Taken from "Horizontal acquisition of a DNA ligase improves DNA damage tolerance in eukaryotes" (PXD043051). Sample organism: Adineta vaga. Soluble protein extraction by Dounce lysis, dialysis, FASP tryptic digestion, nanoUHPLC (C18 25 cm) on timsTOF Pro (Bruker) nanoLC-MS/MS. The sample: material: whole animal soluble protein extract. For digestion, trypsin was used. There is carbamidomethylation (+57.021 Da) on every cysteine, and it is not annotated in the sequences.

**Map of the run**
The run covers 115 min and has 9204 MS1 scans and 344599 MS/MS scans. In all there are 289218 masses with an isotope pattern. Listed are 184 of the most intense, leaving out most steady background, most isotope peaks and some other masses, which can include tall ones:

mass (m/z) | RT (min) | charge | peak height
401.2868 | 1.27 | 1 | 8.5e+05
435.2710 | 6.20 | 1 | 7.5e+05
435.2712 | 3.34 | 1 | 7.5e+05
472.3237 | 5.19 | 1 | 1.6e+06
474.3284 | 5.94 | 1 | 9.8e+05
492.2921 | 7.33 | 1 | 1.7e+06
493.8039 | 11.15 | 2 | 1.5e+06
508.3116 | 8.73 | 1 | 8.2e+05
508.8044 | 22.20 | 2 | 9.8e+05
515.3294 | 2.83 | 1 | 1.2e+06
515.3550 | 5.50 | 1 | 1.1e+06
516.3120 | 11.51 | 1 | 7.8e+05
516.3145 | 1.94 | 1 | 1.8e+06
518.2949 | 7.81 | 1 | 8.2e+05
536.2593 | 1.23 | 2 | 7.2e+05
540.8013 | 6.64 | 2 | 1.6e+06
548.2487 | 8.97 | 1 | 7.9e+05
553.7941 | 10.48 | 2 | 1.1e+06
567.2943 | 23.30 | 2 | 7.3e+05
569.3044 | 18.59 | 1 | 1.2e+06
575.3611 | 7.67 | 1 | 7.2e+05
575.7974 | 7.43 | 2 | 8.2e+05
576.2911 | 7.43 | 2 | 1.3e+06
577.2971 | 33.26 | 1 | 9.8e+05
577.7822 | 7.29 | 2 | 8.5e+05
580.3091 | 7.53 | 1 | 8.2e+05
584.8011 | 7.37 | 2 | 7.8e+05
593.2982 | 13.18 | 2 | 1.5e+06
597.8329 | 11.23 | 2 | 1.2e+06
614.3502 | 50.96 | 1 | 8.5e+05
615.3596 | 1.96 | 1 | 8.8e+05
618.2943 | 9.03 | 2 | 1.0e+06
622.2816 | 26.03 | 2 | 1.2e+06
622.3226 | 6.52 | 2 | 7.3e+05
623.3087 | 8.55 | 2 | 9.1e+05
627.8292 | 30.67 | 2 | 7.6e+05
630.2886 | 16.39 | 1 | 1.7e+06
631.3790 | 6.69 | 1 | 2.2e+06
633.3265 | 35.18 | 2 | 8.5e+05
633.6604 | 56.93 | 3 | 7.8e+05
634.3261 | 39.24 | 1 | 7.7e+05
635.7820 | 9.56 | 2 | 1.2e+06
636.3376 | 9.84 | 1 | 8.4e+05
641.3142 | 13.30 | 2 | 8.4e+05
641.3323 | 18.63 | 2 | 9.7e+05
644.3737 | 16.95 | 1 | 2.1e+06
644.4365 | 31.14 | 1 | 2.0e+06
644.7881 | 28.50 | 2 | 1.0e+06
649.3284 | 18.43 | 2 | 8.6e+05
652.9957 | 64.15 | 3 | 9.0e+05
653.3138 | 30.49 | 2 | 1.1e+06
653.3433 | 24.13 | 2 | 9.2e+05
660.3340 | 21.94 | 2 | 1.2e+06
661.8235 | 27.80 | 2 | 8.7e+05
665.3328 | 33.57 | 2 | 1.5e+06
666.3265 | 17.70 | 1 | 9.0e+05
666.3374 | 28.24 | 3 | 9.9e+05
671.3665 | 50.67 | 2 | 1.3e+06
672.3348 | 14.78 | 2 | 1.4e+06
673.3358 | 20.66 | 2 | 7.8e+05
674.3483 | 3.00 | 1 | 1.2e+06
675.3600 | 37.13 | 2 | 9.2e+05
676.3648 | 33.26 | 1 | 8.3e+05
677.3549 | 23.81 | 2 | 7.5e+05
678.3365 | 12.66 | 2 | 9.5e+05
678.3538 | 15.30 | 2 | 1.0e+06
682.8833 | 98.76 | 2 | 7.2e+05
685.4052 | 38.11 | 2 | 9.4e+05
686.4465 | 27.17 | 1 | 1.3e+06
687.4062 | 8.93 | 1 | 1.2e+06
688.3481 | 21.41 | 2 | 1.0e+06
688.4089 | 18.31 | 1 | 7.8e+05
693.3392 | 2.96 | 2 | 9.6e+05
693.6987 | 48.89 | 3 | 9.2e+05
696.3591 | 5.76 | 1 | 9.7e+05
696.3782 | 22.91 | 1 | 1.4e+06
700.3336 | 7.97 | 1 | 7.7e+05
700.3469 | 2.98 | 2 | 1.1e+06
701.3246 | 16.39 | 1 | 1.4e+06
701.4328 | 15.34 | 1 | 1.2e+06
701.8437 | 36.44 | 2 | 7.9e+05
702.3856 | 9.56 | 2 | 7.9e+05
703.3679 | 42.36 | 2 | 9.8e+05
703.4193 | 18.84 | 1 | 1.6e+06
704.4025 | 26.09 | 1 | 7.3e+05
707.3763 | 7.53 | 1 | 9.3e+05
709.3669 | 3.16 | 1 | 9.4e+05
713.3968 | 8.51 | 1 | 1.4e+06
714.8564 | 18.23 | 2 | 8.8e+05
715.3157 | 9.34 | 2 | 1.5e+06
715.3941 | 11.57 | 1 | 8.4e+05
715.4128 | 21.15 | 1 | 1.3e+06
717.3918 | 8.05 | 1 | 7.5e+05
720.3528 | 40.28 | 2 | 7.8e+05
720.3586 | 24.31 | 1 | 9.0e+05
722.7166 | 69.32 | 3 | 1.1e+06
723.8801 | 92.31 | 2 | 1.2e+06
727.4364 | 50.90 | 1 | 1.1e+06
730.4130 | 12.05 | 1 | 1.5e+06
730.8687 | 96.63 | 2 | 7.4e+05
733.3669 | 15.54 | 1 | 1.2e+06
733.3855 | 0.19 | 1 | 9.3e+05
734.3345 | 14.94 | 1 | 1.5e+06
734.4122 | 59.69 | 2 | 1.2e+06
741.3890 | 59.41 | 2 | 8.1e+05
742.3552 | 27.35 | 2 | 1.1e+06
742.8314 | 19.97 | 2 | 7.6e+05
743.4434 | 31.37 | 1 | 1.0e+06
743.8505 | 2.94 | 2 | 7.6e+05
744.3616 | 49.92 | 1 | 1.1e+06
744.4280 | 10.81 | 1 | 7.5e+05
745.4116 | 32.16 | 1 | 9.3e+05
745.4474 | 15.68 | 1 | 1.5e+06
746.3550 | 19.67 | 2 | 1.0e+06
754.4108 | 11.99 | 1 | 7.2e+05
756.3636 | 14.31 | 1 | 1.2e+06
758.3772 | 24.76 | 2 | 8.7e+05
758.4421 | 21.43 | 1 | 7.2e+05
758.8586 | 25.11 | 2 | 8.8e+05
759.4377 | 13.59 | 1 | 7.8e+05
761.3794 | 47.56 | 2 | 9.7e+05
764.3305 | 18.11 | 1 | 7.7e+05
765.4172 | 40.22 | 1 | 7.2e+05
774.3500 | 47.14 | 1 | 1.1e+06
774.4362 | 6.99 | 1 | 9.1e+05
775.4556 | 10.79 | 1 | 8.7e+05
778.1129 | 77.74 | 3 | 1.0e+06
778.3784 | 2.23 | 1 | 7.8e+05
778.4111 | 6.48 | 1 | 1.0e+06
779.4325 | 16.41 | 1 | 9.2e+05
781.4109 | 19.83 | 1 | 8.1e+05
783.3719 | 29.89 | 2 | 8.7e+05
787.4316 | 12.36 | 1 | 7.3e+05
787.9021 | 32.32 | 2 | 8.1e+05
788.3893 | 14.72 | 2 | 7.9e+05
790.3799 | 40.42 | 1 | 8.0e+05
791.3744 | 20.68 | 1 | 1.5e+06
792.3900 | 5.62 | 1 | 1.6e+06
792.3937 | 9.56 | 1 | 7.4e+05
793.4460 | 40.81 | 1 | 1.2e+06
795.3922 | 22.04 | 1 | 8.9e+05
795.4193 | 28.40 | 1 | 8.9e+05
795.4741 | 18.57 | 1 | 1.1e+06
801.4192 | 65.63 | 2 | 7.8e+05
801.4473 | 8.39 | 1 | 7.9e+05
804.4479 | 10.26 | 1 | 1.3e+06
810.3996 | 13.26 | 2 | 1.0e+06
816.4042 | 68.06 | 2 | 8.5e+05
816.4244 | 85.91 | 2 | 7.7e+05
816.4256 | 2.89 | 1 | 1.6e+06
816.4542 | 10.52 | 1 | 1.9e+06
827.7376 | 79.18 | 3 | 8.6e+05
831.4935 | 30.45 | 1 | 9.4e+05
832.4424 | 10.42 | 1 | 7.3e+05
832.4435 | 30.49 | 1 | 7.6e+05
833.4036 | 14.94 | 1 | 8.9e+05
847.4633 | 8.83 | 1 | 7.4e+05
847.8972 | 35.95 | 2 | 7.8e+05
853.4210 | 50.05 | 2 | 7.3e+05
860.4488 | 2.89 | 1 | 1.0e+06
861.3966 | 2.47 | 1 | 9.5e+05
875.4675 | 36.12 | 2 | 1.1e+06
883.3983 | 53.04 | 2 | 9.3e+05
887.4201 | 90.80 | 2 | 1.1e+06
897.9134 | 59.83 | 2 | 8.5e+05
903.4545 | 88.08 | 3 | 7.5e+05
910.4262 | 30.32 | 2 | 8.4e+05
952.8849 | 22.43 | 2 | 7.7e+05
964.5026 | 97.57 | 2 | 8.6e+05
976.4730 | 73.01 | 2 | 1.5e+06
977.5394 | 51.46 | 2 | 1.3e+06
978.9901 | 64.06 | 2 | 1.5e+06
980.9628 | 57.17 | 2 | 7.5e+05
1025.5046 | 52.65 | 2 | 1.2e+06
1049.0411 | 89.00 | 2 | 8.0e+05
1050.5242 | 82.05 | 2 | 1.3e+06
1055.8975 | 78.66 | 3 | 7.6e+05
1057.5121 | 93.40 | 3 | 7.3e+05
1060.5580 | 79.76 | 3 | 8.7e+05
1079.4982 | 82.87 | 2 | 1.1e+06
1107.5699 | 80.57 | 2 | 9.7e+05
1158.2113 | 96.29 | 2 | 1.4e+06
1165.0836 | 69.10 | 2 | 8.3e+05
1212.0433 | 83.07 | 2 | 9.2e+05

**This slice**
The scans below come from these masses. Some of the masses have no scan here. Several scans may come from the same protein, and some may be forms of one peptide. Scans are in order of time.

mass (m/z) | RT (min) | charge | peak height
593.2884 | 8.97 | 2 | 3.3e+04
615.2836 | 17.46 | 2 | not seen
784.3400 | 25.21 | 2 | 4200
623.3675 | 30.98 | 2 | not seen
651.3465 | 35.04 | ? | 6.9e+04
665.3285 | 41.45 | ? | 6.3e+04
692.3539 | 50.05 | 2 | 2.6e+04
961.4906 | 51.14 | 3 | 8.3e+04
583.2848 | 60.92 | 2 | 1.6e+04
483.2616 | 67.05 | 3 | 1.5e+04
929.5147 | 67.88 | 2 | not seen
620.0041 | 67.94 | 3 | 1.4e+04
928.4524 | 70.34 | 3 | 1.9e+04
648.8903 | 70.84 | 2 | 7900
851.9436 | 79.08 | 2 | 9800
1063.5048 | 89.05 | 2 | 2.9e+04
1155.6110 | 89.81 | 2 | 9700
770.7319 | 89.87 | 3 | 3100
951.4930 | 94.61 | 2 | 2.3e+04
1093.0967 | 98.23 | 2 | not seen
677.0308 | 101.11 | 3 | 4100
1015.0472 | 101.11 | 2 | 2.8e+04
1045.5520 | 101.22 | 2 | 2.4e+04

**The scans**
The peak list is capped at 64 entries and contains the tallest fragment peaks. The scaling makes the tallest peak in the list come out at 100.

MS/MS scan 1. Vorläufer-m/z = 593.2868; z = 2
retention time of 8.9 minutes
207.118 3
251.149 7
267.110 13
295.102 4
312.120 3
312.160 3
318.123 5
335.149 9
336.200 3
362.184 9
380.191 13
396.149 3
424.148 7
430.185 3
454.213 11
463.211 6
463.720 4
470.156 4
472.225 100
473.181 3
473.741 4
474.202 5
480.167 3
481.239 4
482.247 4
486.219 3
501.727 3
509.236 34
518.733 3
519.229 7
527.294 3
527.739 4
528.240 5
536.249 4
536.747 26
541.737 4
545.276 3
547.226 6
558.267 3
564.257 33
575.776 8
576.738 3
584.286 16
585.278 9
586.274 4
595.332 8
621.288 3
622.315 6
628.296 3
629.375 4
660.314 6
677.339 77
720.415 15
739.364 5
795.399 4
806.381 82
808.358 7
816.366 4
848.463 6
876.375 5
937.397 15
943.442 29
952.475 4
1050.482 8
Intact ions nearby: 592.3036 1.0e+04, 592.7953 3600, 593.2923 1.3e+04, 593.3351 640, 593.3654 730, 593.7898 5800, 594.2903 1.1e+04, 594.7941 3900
Best hit: LEHEITQCR
Reliability: confident, 99%
Marked peaks: y2 (335.15) | y3 (463.21) | y4 (564.26) | y5 (677.34) | y6 (806.38) | y7 (943.44) | y7²⁺ (472.23) | y8²⁺ (536.75) | b3 (380.19) | b4 (509.24) | b5 (622.32) | b6²⁺ (362.18) | y2-NH3 (318.12) | y4-NH3 (547.23) | y5-NH3 (660.31) | y8-H2O²⁺ (527.74) | a4 (481.24) | p-H2O²⁺ (584.29) | int. EH (267.11) | int. EHE (396.15) | y8-H2O²⁺ M+1 (528.24)

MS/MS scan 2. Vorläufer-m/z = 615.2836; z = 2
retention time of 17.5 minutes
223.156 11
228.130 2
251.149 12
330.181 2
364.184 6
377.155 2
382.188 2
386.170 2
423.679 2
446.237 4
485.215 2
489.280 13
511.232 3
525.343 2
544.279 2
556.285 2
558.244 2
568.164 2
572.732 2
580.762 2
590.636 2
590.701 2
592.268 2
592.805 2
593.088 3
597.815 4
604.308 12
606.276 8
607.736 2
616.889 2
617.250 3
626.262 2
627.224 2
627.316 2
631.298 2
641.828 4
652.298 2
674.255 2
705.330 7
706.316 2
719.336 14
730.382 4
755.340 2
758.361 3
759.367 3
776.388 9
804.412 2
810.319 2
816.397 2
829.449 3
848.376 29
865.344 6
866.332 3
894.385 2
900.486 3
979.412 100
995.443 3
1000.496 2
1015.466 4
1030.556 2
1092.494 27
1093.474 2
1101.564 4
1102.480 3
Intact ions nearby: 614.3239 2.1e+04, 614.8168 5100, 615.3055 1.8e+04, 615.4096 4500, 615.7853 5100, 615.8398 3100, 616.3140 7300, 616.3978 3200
Best hit: HIMEDDSNLR
Reliability: confident, 99%
Marked peaks: y4 (489.28) | y5 (604.31) | y6 (719.34) | y7 (848.38) | y8 (979.41) | y9 (1092.49) | b2 (251.15) | b3 (382.19) | b4 (511.23) | b5 (626.26) | b3-H2O (364.18) | b7-H2O (810.32) | a2 (223.16) | p-H2O²⁺ (606.28)

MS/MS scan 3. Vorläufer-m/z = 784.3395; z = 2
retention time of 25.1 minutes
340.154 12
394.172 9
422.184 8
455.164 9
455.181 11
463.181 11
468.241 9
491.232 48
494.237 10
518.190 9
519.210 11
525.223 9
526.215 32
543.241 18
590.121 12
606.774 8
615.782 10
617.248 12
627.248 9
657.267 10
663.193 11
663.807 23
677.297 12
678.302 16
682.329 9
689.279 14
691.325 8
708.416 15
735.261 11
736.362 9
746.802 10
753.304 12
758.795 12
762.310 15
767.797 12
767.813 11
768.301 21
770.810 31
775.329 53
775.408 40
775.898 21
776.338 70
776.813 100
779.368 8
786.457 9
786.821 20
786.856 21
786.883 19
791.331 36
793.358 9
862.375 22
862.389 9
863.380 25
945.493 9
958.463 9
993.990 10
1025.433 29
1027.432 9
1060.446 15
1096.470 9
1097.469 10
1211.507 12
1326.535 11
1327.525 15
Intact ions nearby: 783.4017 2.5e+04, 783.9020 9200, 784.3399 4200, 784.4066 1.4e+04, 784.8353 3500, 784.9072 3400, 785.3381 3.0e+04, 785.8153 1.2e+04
Best hit: QIDDAYANGEPSCK
Reliability: confident, 99%
Marked peaks: y3 (394.17) | y4 (491.23) | y6 (677.30) | y7 (791.33) | y8 (862.38) | y9 (1025.43) | y10 (1096.47) | y11 (1211.51) | y12 (1326.54) | b5 (543.24) | b3-NH3 (340.15) | b4-NH3 (455.18) | b5-H2O (525.22) | b5-NH3 (526.22) | b6-NH3 (689.28) | p-H2O²⁺ (775.33) | y10 M+1 (1097.47)

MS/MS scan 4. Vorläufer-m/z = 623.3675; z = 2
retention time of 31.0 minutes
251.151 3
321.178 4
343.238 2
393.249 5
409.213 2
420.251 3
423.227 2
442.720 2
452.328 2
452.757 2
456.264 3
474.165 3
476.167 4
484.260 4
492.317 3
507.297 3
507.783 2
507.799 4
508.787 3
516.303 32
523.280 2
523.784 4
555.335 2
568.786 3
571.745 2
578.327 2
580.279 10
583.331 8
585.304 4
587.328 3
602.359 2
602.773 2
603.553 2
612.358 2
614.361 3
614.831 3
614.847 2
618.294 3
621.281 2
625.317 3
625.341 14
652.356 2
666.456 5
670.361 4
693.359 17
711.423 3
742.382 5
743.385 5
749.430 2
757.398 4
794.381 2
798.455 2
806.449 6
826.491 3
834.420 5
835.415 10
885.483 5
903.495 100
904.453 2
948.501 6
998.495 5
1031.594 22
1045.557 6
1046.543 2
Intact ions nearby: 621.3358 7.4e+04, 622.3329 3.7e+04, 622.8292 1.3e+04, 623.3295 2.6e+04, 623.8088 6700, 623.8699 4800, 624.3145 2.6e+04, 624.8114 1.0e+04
Best hit: TIKPLLCVSSK
Reliability: confident, 99%
Marked peaks: y3 (321.18) | y4 (420.25) | y5 (580.28) | y6 (693.36) | y7 (806.45) | y8 (903.50) | y9 (1031.59) | y9²⁺ (516.30) | b3 (343.24) | b6 (666.46) | b7 (826.49) | y8-H2O (885.48) | y9-H2O²⁺ (507.30) | y9-NH3²⁺ (507.78) | p-H2O²⁺ (614.36) | p-NH3²⁺ (614.85) | int. IKPL (452.33) | int. PLLC (484.26) | int. PLLCV (583.33) | int. PLLCVS (670.36)

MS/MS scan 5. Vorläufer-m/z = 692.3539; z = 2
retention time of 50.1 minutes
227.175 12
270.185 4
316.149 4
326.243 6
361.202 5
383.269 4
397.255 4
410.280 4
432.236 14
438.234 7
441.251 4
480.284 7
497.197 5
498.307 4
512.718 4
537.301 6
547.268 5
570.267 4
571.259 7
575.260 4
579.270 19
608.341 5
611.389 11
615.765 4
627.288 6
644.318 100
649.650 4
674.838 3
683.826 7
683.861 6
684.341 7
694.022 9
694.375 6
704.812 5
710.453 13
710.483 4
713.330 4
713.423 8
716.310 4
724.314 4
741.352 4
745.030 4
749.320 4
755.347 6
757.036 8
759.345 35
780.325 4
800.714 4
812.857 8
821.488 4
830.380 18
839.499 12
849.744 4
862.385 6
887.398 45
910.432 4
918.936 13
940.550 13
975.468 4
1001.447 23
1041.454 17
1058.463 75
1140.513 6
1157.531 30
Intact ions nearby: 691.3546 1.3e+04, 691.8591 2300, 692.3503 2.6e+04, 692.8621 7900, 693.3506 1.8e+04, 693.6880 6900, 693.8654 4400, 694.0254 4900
Best hit: ILVGNGADPDAWR
Reliability: confident, 99%
Marked peaks: y2 (361.20) | y3 (432.24) | y4 (547.27) | y5 (644.32) | y6 (759.35) | y7 (830.38) | y8 (887.40) | y9 (1001.45) | y10 (1058.46) | y11 (1157.53) | y11²⁺ (579.27) | b2 (227.18) | b3 (326.24) | b4 (383.27) | y5-NH3 (627.29) | y10-NH3 (1041.45) | y11-NH3 (1140.51) | y11-H2O²⁺ (570.27) | b5-NH3 (480.28) | b6-NH3 (537.30) | b7-NH3 (608.34)

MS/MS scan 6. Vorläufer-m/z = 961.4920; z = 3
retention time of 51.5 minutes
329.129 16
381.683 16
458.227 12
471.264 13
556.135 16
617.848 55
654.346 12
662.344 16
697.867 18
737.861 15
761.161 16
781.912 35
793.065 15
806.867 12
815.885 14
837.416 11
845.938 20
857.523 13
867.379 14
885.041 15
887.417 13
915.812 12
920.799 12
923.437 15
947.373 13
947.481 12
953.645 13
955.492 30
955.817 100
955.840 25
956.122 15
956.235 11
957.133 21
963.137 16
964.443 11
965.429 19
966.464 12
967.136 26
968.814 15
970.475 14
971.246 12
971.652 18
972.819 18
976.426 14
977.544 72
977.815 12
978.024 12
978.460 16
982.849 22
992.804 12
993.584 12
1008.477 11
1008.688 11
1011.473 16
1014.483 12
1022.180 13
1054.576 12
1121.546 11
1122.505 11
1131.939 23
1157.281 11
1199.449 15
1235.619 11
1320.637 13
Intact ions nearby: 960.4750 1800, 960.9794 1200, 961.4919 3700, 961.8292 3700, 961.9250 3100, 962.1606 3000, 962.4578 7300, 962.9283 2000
Best hit: QALTGNHGGSIGVQPACPGSHELNVILR
Reliability: probable, 90%
Marked peaks: y8 (993.58) | y11²⁺ (617.85) | y12²⁺ (697.87) | y14²⁺ (781.91) | y15²⁺ (845.94) | b5 (471.26) | b10 (923.44) | y15-NH3²⁺ (837.42) | b8-NH3²⁺ (381.68) | b17-H2O²⁺ (815.89) | p-H2O³⁺ (955.49) | p-NH3³⁺ (955.82) | int. PAC (329.13)

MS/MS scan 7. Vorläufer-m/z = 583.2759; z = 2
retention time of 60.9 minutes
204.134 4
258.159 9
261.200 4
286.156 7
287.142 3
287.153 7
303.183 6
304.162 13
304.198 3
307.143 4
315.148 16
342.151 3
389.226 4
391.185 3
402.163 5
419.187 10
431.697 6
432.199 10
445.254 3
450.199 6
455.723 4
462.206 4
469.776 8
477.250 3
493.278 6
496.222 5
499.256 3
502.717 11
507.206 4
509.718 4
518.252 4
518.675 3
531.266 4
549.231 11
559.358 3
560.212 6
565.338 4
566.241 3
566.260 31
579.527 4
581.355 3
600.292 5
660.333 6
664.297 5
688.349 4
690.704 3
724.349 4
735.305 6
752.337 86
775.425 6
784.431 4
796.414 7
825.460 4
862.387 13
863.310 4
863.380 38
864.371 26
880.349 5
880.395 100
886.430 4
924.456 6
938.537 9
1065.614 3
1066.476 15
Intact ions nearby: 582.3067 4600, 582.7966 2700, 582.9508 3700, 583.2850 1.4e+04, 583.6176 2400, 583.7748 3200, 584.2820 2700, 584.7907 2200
Best hit: VWQWFDER
Reliability: confident, 99%
Marked peaks: y2 (304.16) | y3 (419.19) | y4 (566.26) | y5 (752.34) | y6 (880.40) | y7 (1066.48) | b2 (286.16) | b4 (600.29) | b6 (862.39) | y3-NH3 (402.16) | y4-NH3 (549.23) | y5-NH3 (735.31) | y6-NH3 (863.38) | y6-H2O²⁺ (431.70) | a2 (258.16) | int. WQ-CO (287.15) | int. WQ (315.15)

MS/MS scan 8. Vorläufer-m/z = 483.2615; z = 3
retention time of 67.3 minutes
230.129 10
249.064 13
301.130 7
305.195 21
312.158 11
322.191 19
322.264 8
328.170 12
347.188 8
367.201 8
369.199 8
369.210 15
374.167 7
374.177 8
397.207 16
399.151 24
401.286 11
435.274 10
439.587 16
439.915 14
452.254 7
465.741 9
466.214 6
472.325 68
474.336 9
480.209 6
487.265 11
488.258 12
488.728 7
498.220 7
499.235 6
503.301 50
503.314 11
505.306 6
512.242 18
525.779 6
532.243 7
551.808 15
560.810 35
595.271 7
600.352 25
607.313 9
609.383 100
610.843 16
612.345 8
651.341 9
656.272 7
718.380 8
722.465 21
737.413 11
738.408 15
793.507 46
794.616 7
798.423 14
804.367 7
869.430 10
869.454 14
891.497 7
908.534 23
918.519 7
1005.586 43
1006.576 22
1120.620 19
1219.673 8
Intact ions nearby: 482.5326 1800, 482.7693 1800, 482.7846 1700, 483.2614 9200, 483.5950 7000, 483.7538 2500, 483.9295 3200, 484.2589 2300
Best hit: MPVDPDAIHALLR
Reliability: confident, 99%
Marked peaks: y3 (401.29) | y4 (472.33) | y5 (609.38) | y5²⁺ (305.20) | y6 (722.47) | y7 (793.51) | y8 (908.53) | y9 (1005.59) | y9²⁺ (503.30) | y10 (1120.62) | y10²⁺ (560.81) | y11 (1219.67) | b3 (328.17) | b9²⁺ (488.73) | y8-NH3 (891.50) | y10-H2O²⁺ (551.81) | int. PVD (312.16) | int. AIH (322.19) | int. PDAI (397.21) | int. DPDA (399.15) | int. IHAL (435.27) | int. PVDPDA (595.27)

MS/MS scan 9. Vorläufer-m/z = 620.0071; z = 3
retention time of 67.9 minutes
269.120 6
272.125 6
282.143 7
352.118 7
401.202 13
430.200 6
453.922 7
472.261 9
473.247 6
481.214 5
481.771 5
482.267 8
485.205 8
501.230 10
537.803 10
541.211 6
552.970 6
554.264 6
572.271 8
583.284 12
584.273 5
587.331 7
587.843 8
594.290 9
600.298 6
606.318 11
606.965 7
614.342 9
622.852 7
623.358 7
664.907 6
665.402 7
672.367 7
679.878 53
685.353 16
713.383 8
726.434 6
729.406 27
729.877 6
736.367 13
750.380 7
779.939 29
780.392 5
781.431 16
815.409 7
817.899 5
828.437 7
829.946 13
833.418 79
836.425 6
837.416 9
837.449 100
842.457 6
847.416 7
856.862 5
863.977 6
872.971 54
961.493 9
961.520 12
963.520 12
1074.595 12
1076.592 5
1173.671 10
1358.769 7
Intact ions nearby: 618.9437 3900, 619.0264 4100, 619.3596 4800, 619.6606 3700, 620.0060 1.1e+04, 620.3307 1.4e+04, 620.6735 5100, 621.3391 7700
Best hit: LADTVNAVLKPMETLSR
Reliability: confident, 99%
Marked peaks: y6 (736.37) | y7 (833.42) | y8 (961.52) | y9 (1074.60) | y9²⁺ (537.80) | y10 (1173.67) | y10²⁺ (587.33) | y11²⁺ (622.85) | y12 (1358.77) | y12²⁺ (679.88) | y13²⁺ (729.41) | y14²⁺ (779.94) | y15²⁺ (837.45) | y16²⁺ (872.97) | b4 (401.20) | b7 (685.35) | b16²⁺ (842.46) | y7-H2O (815.41) | y8-H2O²⁺ (472.26) | y15-H2O²⁺ (828.44) | y16-H2O²⁺ (863.98) | b3-H2O (282.14) | b5-H2O (482.27) | p-NH3³⁺ (614.34) | y11²⁺ M+1 (623.36)

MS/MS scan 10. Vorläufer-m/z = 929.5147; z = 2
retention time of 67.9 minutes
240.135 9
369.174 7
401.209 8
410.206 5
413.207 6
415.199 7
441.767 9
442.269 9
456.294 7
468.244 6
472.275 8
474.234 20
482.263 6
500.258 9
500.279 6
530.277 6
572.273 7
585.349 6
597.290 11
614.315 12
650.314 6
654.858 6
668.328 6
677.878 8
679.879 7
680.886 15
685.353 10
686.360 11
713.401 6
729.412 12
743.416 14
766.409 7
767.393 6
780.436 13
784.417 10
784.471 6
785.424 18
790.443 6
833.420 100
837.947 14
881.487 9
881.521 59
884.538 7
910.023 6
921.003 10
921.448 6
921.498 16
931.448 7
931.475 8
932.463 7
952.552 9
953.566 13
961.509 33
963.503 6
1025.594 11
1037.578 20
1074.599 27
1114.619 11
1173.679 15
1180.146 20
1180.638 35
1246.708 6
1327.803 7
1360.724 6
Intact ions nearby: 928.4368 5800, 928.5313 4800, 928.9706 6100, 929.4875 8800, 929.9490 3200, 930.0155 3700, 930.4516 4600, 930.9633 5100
The same neutral mass as scan 9, at another charge and at about the same time. The peaks in common include scan 9's b4, b7, y7, y8, y9, y10, y12²⁺ and y13²⁺.
Best hit: LADTVNAVLKPMETLSR
Reliability: probable, 90%
Marked peaks: y7 (833.42) | y8 (961.51) | y9 (1074.60) | y10 (1173.68) | y12²⁺ (679.88) | y13²⁺ (729.41) | b4 (401.21) | b5 (500.28) | b6 (614.32) | b7 (685.35) | b8 (784.42) | b10 (1025.59) | b5-H2O (482.26) | b6-NH3 (597.29) | b7-NH3 (668.33) | b8-H2O (766.41) | b8-NH3 (767.39) | a5 (472.28) | p-NH3²⁺ (921.00) | int. PMETL (572.27) | p-NH3²⁺ M+1 (921.50)

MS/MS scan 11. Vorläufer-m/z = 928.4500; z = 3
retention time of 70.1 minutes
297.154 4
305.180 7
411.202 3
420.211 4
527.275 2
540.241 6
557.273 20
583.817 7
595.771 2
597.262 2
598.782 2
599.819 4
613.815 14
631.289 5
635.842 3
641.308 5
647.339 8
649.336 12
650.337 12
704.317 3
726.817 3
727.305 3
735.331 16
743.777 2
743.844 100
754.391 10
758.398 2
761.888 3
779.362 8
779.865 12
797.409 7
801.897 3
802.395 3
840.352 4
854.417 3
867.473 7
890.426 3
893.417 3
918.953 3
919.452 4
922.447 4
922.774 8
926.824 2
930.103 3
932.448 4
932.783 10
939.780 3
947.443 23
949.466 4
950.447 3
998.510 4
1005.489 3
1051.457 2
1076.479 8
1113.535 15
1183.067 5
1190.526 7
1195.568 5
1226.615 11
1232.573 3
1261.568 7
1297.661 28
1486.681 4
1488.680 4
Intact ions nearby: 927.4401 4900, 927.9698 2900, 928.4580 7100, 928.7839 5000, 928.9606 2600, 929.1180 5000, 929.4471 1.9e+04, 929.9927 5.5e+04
Best hit: FLHDQILMDIAPQANEGNENIDGTK
Reliability: confident, 99%
Marked peaks: y3 (305.18) | y4 (420.21) | y6 (647.34) | y8 (890.43) | y9 (947.44) | y10 (1076.48) | y11 (1190.53) | y11²⁺ (595.77) | y12 (1261.57) | y12²⁺ (631.29) | y14 (1486.68) | y14²⁺ (743.84) | y15²⁺ (779.36) | y17²⁺ (893.42) | b5 (641.31) | b6 (754.39) | b7 (867.47) | b8 (998.51) | b9 (1113.54) | b9²⁺ (557.27) | b10 (1226.62) | b10²⁺ (613.82) | b11 (1297.66) | b11²⁺ (649.34) | b13²⁺ (761.89) | b14²⁺ (797.41) | b15²⁺ (854.42) | b16²⁺ (918.95) | y14-NH3²⁺ (735.33) | p-H2O³⁺ (922.45) | p-NH3³⁺ (922.77) | int. APQ (297.15) | int. PQAN (411.20) | int. PQANE (540.24) | int. PQANEG (597.26) | y15²⁺ M+1 (779.87) | b16²⁺ M+1 (919.45)

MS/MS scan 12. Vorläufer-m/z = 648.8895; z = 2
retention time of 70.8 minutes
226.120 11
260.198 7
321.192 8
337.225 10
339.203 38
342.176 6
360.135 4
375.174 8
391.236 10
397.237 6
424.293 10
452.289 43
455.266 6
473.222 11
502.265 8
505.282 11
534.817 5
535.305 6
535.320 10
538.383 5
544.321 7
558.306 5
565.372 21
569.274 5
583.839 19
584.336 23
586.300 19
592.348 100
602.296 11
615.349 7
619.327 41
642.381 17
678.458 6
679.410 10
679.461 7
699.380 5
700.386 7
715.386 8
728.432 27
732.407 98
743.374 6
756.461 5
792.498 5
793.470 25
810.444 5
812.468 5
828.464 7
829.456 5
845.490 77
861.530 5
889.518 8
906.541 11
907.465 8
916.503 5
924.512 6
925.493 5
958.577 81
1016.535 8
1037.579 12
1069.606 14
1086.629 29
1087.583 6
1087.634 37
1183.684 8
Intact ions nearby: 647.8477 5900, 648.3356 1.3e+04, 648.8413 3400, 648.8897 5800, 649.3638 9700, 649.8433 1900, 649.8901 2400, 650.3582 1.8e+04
Best hit: LPQLIINNMIK
Reliability: confident, 99%
Marked peaks: y2 (260.20) | y3 (391.24) | y4 (505.28) | y5 (619.33) | y6 (732.41) | y7 (845.49) | y8 (958.58) | y9 (1086.63) | y10 (1183.68) | y10²⁺ (592.35) | b3 (339.20) | b4 (452.29) | b5 (565.37) | b6 (678.46) | b7 (792.50) | b8 (906.54) | b9 (1037.58) | y5-NH3 (602.30) | y6-NH3 (715.39) | y7-NH3 (828.46) | y9-NH3 (1069.61) | y9-NH3²⁺ (535.31) | y10-NH3²⁺ (583.84) | b3-H2O (321.19) | b8-NH3 (889.52) | a4 (424.29) | int. PQ (226.12) | int. INN (342.18) | int. NNM (360.14) | int. INNM (473.22) | int. PQLIIN (679.41) | y10-NH3²⁺ M+1 (584.34) | y9 M+1 (1087.63)

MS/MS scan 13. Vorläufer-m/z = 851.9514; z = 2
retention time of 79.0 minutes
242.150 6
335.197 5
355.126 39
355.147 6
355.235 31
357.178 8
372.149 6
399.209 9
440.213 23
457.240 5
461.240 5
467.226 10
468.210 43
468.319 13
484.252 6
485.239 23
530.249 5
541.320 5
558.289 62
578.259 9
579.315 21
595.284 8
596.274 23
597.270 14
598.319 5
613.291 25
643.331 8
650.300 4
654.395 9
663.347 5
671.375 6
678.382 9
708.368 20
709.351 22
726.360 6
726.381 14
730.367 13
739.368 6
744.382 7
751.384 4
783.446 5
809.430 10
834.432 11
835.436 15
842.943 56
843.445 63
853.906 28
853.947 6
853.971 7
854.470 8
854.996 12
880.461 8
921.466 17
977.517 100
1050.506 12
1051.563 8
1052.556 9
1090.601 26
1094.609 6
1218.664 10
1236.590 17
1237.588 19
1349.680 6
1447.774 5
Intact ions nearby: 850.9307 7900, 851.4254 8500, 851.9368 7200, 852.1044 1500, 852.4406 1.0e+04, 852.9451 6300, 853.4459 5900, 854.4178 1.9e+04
Best hit: QQDLQLPAMVMLTSK
Reliability: confident, 99%
Marked peaks: y3 (335.20) | y5 (579.32) | y6 (678.38) | y7 (809.43) | y8 (880.46) | y9 (977.52) | y10 (1090.60) | y11 (1218.66) | b3 (372.15) | b4 (485.24) | b5 (613.29) | b6 (726.38) | b3-NH3 (355.13) | b4-H2O (467.23) | b4-NH3 (468.21) | b5-H2O (595.28) | b5-NH3 (596.27) | b6-H2O (708.37) | b6-NH3 (709.35) | b11-H2O (1237.59) | a4 (457.24) | p-H2O²⁺ (842.94) | p-NH3²⁺ (843.45) | int. LQ (242.15) | int. LQL (355.24) | int. QDL (357.18) | int. PAMV (399.21) | int. PAMVM (530.25) | int. PAMVML (643.33)

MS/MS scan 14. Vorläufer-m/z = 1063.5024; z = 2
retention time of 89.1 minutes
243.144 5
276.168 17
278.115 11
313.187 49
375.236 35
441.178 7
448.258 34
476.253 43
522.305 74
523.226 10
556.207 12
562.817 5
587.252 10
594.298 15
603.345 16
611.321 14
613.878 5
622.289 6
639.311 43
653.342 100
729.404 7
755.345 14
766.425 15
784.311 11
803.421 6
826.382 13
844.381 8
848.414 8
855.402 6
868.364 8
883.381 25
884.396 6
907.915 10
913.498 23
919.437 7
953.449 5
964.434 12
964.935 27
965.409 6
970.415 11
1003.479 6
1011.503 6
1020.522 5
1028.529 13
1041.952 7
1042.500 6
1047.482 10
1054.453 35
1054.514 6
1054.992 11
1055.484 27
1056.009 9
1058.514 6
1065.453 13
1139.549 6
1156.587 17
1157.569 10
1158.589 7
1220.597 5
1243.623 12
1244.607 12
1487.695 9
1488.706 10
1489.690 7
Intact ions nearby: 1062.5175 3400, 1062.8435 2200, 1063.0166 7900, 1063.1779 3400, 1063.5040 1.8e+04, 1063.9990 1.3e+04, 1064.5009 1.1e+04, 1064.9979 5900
Best hit: VVNYYDESQDFIMFVTR
Reliability: confident, 99%
Marked peaks: y2 (276.17) | y3 (375.24) | y4 (522.31) | y5 (653.34) | y6 (766.43) | y7 (913.50) | y8 (1028.53) | y9 (1156.59) | y10 (1243.62) | y12 (1487.70) | y15²⁺ (964.43) | b3 (313.19) | b4 (476.25) | b5 (639.31) | b7 (883.38) | b8 (970.42) | y8-NH3 (1011.50) | y9-NH3 (1139.55) | b5-NH3 (622.29) | a4 (448.26) | a5 (611.32) | p-H2O²⁺ (1054.51) | p-NH3²⁺ (1054.99) | int. NY (278.12) | int. NYY (441.18) | int. NYYD (556.21) | y15²⁺ M+1 (964.94) | y12 M+1 (1488.71)

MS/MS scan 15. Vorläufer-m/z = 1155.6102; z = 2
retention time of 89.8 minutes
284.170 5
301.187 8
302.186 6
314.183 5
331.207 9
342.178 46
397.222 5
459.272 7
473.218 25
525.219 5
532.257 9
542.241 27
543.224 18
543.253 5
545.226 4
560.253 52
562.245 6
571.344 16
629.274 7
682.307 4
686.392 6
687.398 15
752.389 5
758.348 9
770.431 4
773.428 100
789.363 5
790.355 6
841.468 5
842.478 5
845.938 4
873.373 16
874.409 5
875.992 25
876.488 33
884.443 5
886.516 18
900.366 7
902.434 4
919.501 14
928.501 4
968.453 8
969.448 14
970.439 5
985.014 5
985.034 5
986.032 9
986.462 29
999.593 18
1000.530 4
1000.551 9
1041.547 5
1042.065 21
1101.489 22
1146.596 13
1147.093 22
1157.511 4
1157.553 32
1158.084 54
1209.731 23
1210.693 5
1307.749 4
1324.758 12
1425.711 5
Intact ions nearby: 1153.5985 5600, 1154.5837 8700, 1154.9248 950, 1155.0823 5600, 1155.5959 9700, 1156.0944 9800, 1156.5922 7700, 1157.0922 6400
Best hit: NNLMSPTDIDPILISNLQGVR
Reliability: confident, 99%
Marked peaks: y3 (331.21) | y4 (459.27) | y6 (686.39) | y7 (773.43) | y8 (886.52) | y9 (999.59) | y11 (1209.73) | y12 (1324.76) | y16²⁺ (875.99) | y17²⁺ (919.50) | y18²⁺ (985.03) | y19²⁺ (1041.55) | b3 (342.18) | b4 (473.22) | b5 (560.25) | b7 (758.35) | b8 (873.37) | b9 (986.46) | b10 (1101.49) | y12-NH3 (1307.75) | b5-H2O (542.24) | b5-NH3 (543.22) | b9-H2O (968.45) | b9-NH3 (969.45) | a3 (314.18) | a5 (532.26) | p-H2O²⁺ (1146.60) | p-NH3²⁺ (1147.09) | y16²⁺ M+1 (876.49)

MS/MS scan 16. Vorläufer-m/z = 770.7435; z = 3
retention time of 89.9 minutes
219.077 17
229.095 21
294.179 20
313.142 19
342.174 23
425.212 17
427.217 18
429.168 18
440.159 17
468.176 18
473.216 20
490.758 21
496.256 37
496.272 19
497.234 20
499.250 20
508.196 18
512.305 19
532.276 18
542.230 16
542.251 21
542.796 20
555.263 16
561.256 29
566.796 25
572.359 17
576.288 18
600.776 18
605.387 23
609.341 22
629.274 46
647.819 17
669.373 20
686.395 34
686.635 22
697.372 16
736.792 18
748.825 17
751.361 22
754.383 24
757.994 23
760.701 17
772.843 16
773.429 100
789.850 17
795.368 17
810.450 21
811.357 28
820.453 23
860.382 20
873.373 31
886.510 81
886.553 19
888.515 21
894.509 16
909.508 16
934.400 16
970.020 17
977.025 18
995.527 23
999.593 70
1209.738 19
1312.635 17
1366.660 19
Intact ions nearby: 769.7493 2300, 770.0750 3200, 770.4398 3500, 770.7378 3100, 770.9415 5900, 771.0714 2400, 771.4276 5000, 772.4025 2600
Same neutral mass as scan 15, in a different charge state and at about the same time. Shared peaks include scan 15's b3, b4, b8, y6, y7, y8, y9 and y11.
Best hit: NNLMSPTDIDPILISNLQGVR
Reliability: confident, 99%
Marked peaks: y5 (572.36) | y6 (686.40) | y7 (773.43) | y8 (886.51) | y9 (999.59) | y11 (1209.74) | b2 (229.10) | b3 (342.17) | b4 (473.22) | b8 (873.37) | y6-NH3 (669.37) | b5-H2O (542.23) | int. PTDI (427.22)

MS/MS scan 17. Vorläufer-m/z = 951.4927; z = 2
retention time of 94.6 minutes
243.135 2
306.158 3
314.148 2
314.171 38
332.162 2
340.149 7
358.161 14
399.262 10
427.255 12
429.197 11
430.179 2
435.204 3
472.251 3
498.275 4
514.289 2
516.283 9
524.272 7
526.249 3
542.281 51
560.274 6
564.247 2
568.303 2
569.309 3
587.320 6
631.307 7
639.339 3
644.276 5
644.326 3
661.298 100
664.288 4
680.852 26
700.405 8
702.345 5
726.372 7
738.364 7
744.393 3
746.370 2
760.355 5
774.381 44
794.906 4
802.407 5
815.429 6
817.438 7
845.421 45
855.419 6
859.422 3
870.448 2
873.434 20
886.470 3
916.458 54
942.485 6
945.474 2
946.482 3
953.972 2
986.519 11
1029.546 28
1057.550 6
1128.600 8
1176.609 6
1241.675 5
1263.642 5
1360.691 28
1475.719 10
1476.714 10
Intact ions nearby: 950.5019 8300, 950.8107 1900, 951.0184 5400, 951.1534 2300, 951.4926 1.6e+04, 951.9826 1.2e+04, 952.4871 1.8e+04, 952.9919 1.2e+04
Best hit: ALEIDPSFLAALPEEMR
Reliability: confident, 99%
Marked peaks: y2 (306.16) | y3 (435.20) | y4 (564.25) | y5 (661.30) | y6 (774.38) | y7 (845.42) | y8 (916.46) | y9 (1029.55) | y10 (1176.61) | y11 (1263.64) | y12 (1360.69) | y12²⁺ (680.85) | y13 (1475.72) | y13²⁺ (738.36) | y14²⁺ (794.91) | y15²⁺ (859.42) | b3 (314.17) | b4 (427.26) | b5 (542.28) | b6 (639.34) | b7 (726.37) | b8 (873.43) | b9 (986.52) | b10 (1057.55) | b11 (1128.60) | b12 (1241.68) | y5-NH3 (644.28) | b5-H2O (524.27) | b8-H2O (855.42) | a4 (399.26) | a5 (514.29) | p-H2O²⁺ (942.49) | int. LE (243.14) | int. PSF-H2O (314.15) | int. PSF (332.16) | int. EID-H2O (340.15) | int. EID (358.16) | int. PSFLA (516.28) | int. PSFLAA (587.32) | y13 M+1 (1476.71)

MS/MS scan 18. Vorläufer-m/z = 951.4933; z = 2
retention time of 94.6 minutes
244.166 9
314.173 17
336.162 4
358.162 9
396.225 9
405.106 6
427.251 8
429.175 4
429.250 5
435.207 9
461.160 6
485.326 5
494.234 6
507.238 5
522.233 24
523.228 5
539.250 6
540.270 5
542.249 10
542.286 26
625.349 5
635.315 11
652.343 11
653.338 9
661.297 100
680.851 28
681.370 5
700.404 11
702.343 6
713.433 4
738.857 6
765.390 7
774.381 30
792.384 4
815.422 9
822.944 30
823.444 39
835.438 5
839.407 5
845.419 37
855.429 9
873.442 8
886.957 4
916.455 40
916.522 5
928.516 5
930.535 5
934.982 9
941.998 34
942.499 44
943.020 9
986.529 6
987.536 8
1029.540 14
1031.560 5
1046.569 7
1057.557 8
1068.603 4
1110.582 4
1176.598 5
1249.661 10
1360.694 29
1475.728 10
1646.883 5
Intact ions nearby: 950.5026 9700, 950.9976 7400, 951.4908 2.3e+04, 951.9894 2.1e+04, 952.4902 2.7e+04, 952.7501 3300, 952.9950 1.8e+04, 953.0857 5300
The same precursor as scan 17 and at about the same time. Recurring here: that scan's y6, y7, y8, y9, y10, y12, y12²⁺ and y13.
Best hit: ALEIDPSFLAALPEEMR
Reliability: confident, 99%
Marked peaks: y3 (435.21) | y5 (661.30) | y6 (774.38) | y7 (845.42) | y8 (916.46) | y9 (1029.54) | y10 (1176.60) | y12 (1360.69) | y12²⁺ (680.85) | y13 (1475.73) | b3 (314.17) | b4 (427.25) | b5 (542.29) | b8 (873.44) | b9 (986.53) | b10 (1057.56) | b8-H2O (855.43) | b11-H2O (1110.58) | p-H2O²⁺ (942.50) | int. EID (358.16)

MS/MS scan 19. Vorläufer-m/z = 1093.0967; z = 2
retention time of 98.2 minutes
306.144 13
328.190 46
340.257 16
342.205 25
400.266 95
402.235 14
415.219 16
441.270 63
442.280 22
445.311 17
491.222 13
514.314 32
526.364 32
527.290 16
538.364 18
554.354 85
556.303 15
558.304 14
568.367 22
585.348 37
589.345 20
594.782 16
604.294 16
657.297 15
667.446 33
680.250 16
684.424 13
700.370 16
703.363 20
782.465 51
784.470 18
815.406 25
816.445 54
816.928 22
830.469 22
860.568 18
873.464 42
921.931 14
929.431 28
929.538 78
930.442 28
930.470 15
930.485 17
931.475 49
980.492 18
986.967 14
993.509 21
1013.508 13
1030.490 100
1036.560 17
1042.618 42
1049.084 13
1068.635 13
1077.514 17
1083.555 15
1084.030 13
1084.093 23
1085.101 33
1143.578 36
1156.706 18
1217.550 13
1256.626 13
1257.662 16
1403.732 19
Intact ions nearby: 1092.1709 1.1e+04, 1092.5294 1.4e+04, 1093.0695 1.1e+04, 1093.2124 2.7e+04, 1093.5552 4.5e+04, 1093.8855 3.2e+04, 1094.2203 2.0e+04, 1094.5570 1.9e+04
Best hit: LLVDLLDFLLTNDDANPKR
Reliability: confident, 99%
Marked peaks: y3 (400.27) | y4 (514.31) | y5 (585.35) | y6 (700.37) | y7 (815.41) | y8 (929.43) | y9 (1030.49) | y10 (1143.58) | y12 (1403.73) | y16²⁺ (930.49) | y18²⁺ (1036.56) | b4 (441.27) | b5 (554.35) | b6 (667.45) | b7 (782.47) | b8 (929.54) | b9 (1042.62) | a5 (526.36) | p-H2O²⁺ (1084.09) | int. LVD (328.19) | int. DLL (342.21) | y8 M+1 (930.44)

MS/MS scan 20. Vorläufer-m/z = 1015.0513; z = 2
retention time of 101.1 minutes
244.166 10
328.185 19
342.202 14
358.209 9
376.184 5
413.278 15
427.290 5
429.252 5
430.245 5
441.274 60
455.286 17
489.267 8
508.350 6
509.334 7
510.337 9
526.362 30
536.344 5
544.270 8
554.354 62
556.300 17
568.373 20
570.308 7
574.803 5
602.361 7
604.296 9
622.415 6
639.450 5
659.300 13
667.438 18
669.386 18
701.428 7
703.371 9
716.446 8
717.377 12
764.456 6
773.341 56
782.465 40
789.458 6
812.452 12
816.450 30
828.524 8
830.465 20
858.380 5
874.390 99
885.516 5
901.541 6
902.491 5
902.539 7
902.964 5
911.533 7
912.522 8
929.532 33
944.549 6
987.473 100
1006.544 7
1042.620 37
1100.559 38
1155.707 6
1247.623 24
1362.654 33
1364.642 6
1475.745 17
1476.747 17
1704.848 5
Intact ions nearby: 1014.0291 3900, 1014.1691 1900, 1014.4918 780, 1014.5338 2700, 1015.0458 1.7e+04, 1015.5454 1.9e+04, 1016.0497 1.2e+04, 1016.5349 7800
Relative to scan 19, the neutral mass is about 156.09 Da lighter. Shared peaks include scan 19's b4, b5, b6, b7, b8 and b9. Shifted by that mass: that scan's y5 to 429.25 (y4 here), y6 to 544.27 (y5 here), y7 to 659.30 (y6 here), y8 to 773.34 (y7 here), y9 to 874.39 (y8 here).
Best hit: LLVDLLDFLLTNDDANPK
Reliability: confident, 98%
Marked peaks: y2 (244.17) | y3 (358.21) | y4 (429.25) | y5 (544.27) | y6 (659.30) | y7 (773.34) | y8 (874.39) | y9 (987.47) | y10 (1100.56) | y11 (1247.62) | y12 (1362.65) | y13 (1475.75) | b4 (441.27) | b5 (554.35) | b6 (667.44) | b7 (782.47) | b8 (929.53) | b9 (1042.62) | b10 (1155.71) | b5-H2O (536.34) | b7-H2O (764.46) | b8-H2O (911.53) | a4 (413.28) | a5 (526.36) | a8 (901.54) | p-NH3²⁺ (1006.54) | int. LVD (328.19) | int. DLL (342.20) | int. LDF (376.18) | int. LLDF (489.27) | y13 M+1 (1476.75)

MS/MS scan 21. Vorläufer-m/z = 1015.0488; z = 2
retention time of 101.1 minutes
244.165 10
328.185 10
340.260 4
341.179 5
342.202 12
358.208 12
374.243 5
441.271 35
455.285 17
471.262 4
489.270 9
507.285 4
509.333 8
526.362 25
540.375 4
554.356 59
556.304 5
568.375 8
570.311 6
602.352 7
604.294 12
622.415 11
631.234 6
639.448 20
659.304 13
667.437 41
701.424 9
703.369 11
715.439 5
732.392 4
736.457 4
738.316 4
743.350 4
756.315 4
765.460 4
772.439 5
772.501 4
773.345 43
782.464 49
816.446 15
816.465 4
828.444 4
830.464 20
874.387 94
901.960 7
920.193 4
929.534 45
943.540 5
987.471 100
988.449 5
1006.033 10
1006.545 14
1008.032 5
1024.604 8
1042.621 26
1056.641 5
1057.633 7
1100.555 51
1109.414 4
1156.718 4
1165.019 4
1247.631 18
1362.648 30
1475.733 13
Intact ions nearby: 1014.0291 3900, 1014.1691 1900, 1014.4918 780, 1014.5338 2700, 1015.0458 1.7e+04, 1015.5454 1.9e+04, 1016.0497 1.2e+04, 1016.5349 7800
Same precursor as scan 20 and at about the same time. Recurring here: that scan's y6, y7, y8, y9, y10, y11, y12 and y13.
Best hit: LLVDLLDFLLTNDDANPK
Reliability: confident, 99%
Marked peaks: y2 (244.17) | y3 (358.21) | y6 (659.30) | y7 (773.35) | y8 (874.39) | y9 (987.47) | y10 (1100.56) | y11 (1247.63) | y12 (1362.65) | y13 (1475.73) | y16²⁺ (901.96) | b4 (441.27) | b5 (554.36) | b6 (667.44) | b7 (782.46) | b8 (929.53) | b9 (1042.62) | y3-NH3 (341.18) | y7-NH3 (756.32) | b9-H2O (1024.60) | a5 (526.36) | p-H2O²⁺ (1006.03) | int. LVD (328.19) | int. DLL (342.20) | int. FLL (374.24) | int. LLDF (489.27)

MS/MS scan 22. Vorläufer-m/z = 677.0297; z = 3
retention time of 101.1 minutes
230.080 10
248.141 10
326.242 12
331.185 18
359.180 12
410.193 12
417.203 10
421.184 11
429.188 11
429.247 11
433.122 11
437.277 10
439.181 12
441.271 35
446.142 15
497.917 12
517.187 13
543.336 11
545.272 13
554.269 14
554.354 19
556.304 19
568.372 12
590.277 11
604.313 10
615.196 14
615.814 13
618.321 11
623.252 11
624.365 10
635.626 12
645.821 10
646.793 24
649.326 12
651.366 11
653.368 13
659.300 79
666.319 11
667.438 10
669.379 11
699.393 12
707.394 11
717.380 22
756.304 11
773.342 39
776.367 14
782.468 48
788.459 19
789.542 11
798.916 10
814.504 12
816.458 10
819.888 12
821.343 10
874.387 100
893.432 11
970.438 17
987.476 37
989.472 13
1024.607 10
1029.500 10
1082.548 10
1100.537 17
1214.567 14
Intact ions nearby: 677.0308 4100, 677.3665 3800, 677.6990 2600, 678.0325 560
The same neutral mass as scan 21, in a different charge state and at about the same time. The peaks in common include that scan's b4, b5, b6, b7, y6, y7, y8 and y9.
Best hit: LLVDLLDFLLTNDDANPK
Reliability: confident, 99%
Marked peaks: y4 (429.25) | y6 (659.30) | y7 (773.34) | y8 (874.39) | y9 (987.48) | b3 (326.24) | b4 (441.27) | b5 (554.35) | b6 (667.44) | b7 (782.47) | y7-NH3 (756.30) | y8-NH3²⁺ (429.19) | y9-NH3 (970.44) | y10-H2O (1082.55) | y11-NH3²⁺ (615.81) | b9-H2O (1024.61)

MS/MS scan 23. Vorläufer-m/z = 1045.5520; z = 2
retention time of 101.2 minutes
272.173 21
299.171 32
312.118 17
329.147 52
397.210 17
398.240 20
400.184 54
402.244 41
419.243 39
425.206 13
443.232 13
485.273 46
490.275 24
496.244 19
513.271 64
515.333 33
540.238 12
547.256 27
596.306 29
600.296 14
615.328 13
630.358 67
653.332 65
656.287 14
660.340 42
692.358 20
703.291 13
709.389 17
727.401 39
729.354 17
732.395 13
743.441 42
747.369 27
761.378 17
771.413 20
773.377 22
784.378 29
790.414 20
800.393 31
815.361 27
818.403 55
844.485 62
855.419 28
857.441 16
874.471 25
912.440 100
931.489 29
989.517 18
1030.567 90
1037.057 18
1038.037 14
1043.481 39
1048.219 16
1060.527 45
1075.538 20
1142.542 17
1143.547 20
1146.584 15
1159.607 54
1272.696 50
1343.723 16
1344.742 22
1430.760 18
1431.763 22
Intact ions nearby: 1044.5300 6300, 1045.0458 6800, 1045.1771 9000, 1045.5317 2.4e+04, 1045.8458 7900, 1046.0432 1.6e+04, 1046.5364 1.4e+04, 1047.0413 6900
Best hit: unknown

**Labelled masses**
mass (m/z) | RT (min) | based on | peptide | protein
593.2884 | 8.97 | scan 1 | LEHEITQCR | HECT-type E3 ubiquitin transferase (A0A814LHL2)
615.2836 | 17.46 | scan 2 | HIMEDDSNLR | HECT-type E3 ubiquitin transferase (A0A814LHL2)
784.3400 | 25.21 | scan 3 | QIDDAYANGEPSCK | HECT-type E3 ubiquitin transferase (A0A814LHL2)
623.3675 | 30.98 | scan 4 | TIKPLLCVSSK | HECT-type E3 ubiquitin transferase (A0A814LHL2)
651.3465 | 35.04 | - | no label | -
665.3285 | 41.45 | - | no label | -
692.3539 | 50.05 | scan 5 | ILVGNGADPDAWR | HECT-type E3 ubiquitin transferase (A0A814LHL2)
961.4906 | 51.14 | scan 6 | QALTGNHGGSIGVQPACPGSHELNVILR | HECT-type E3 ubiquitin transferase (A0A814LHL2)
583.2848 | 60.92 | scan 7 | VWQWFDER | HECT-type E3 ubiquitin transferase (A0A814LHL2)
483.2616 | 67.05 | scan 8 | MPVDPDAIHALLR | HECT-type E3 ubiquitin transferase (A0A814LHL2)
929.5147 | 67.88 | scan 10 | LADTVNAVLKPMETLSR | HECT-type E3 ubiquitin transferase (A0A814LHL2)
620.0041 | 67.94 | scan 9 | LADTVNAVLKPMETLSR | HECT-type E3 ubiquitin transferase (A0A814LHL2)
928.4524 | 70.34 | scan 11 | FLHDQILMDIAPQANEGNENIDGTK | HECT-type E3 ubiquitin transferase (A0A814LHL2)
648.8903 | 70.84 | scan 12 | LPQLIINNMIK | HECT-type E3 ubiquitin transferase (A0A814LHL2)
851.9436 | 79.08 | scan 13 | QQDLQLPAMVMLTSK | HECT-type E3 ubiquitin transferase (A0A814LHL2)
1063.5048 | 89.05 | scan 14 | VVNYYDESQDFIMFVTR | HECT-type E3 ubiquitin transferase (A0A814LHL2)
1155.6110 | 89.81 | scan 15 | NNLMSPTDIDPILISNLQGVR | HECT-type E3 ubiquitin transferase (A0A814LHL2)
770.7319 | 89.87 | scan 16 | NNLMSPTDIDPILISNLQGVR | HECT-type E3 ubiquitin transferase (A0A814LHL2)
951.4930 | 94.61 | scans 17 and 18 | ALEIDPSFLAALPEEMR | HECT-type E3 ubiquitin transferase (A0A814LHL2)
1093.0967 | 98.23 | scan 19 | LLVDLLDFLLTNDDANPKR | HECT-type E3 ubiquitin transferase (A0A814LHL2)
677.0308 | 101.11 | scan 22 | LLVDLLDFLLTNDDANPK | HECT-type E3 ubiquitin transferase (A0A814LHL2)
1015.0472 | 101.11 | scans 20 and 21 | LLVDLLDFLLTNDDANPK | HECT-type E3 ubiquitin transferase (A0A814LHL2)
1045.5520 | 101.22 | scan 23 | no label | -

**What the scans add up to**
- Scans 1, 2, 3, 4, 5, 6, 7, 8, 9, 10, 11, 12, 13, 14, 15, 16, 17, 18, 19, 20, 21 and 22: 17 peptides of HECT-type E3 ubiquitin transferase (VCS650_LOCUS18179, A0A814LHL2, Adineta steineri). These scans cover residues 660-676, 705-713, 1342-1352, 1945-1952, 1966-1979, 2281-2293, 2339-2348, 2357-2384, 2513-2531, 2671-2681, 2706-2722, 3191-3211, 3384-3421, 3700-3716 and 4473-4487 of its 9478 residues.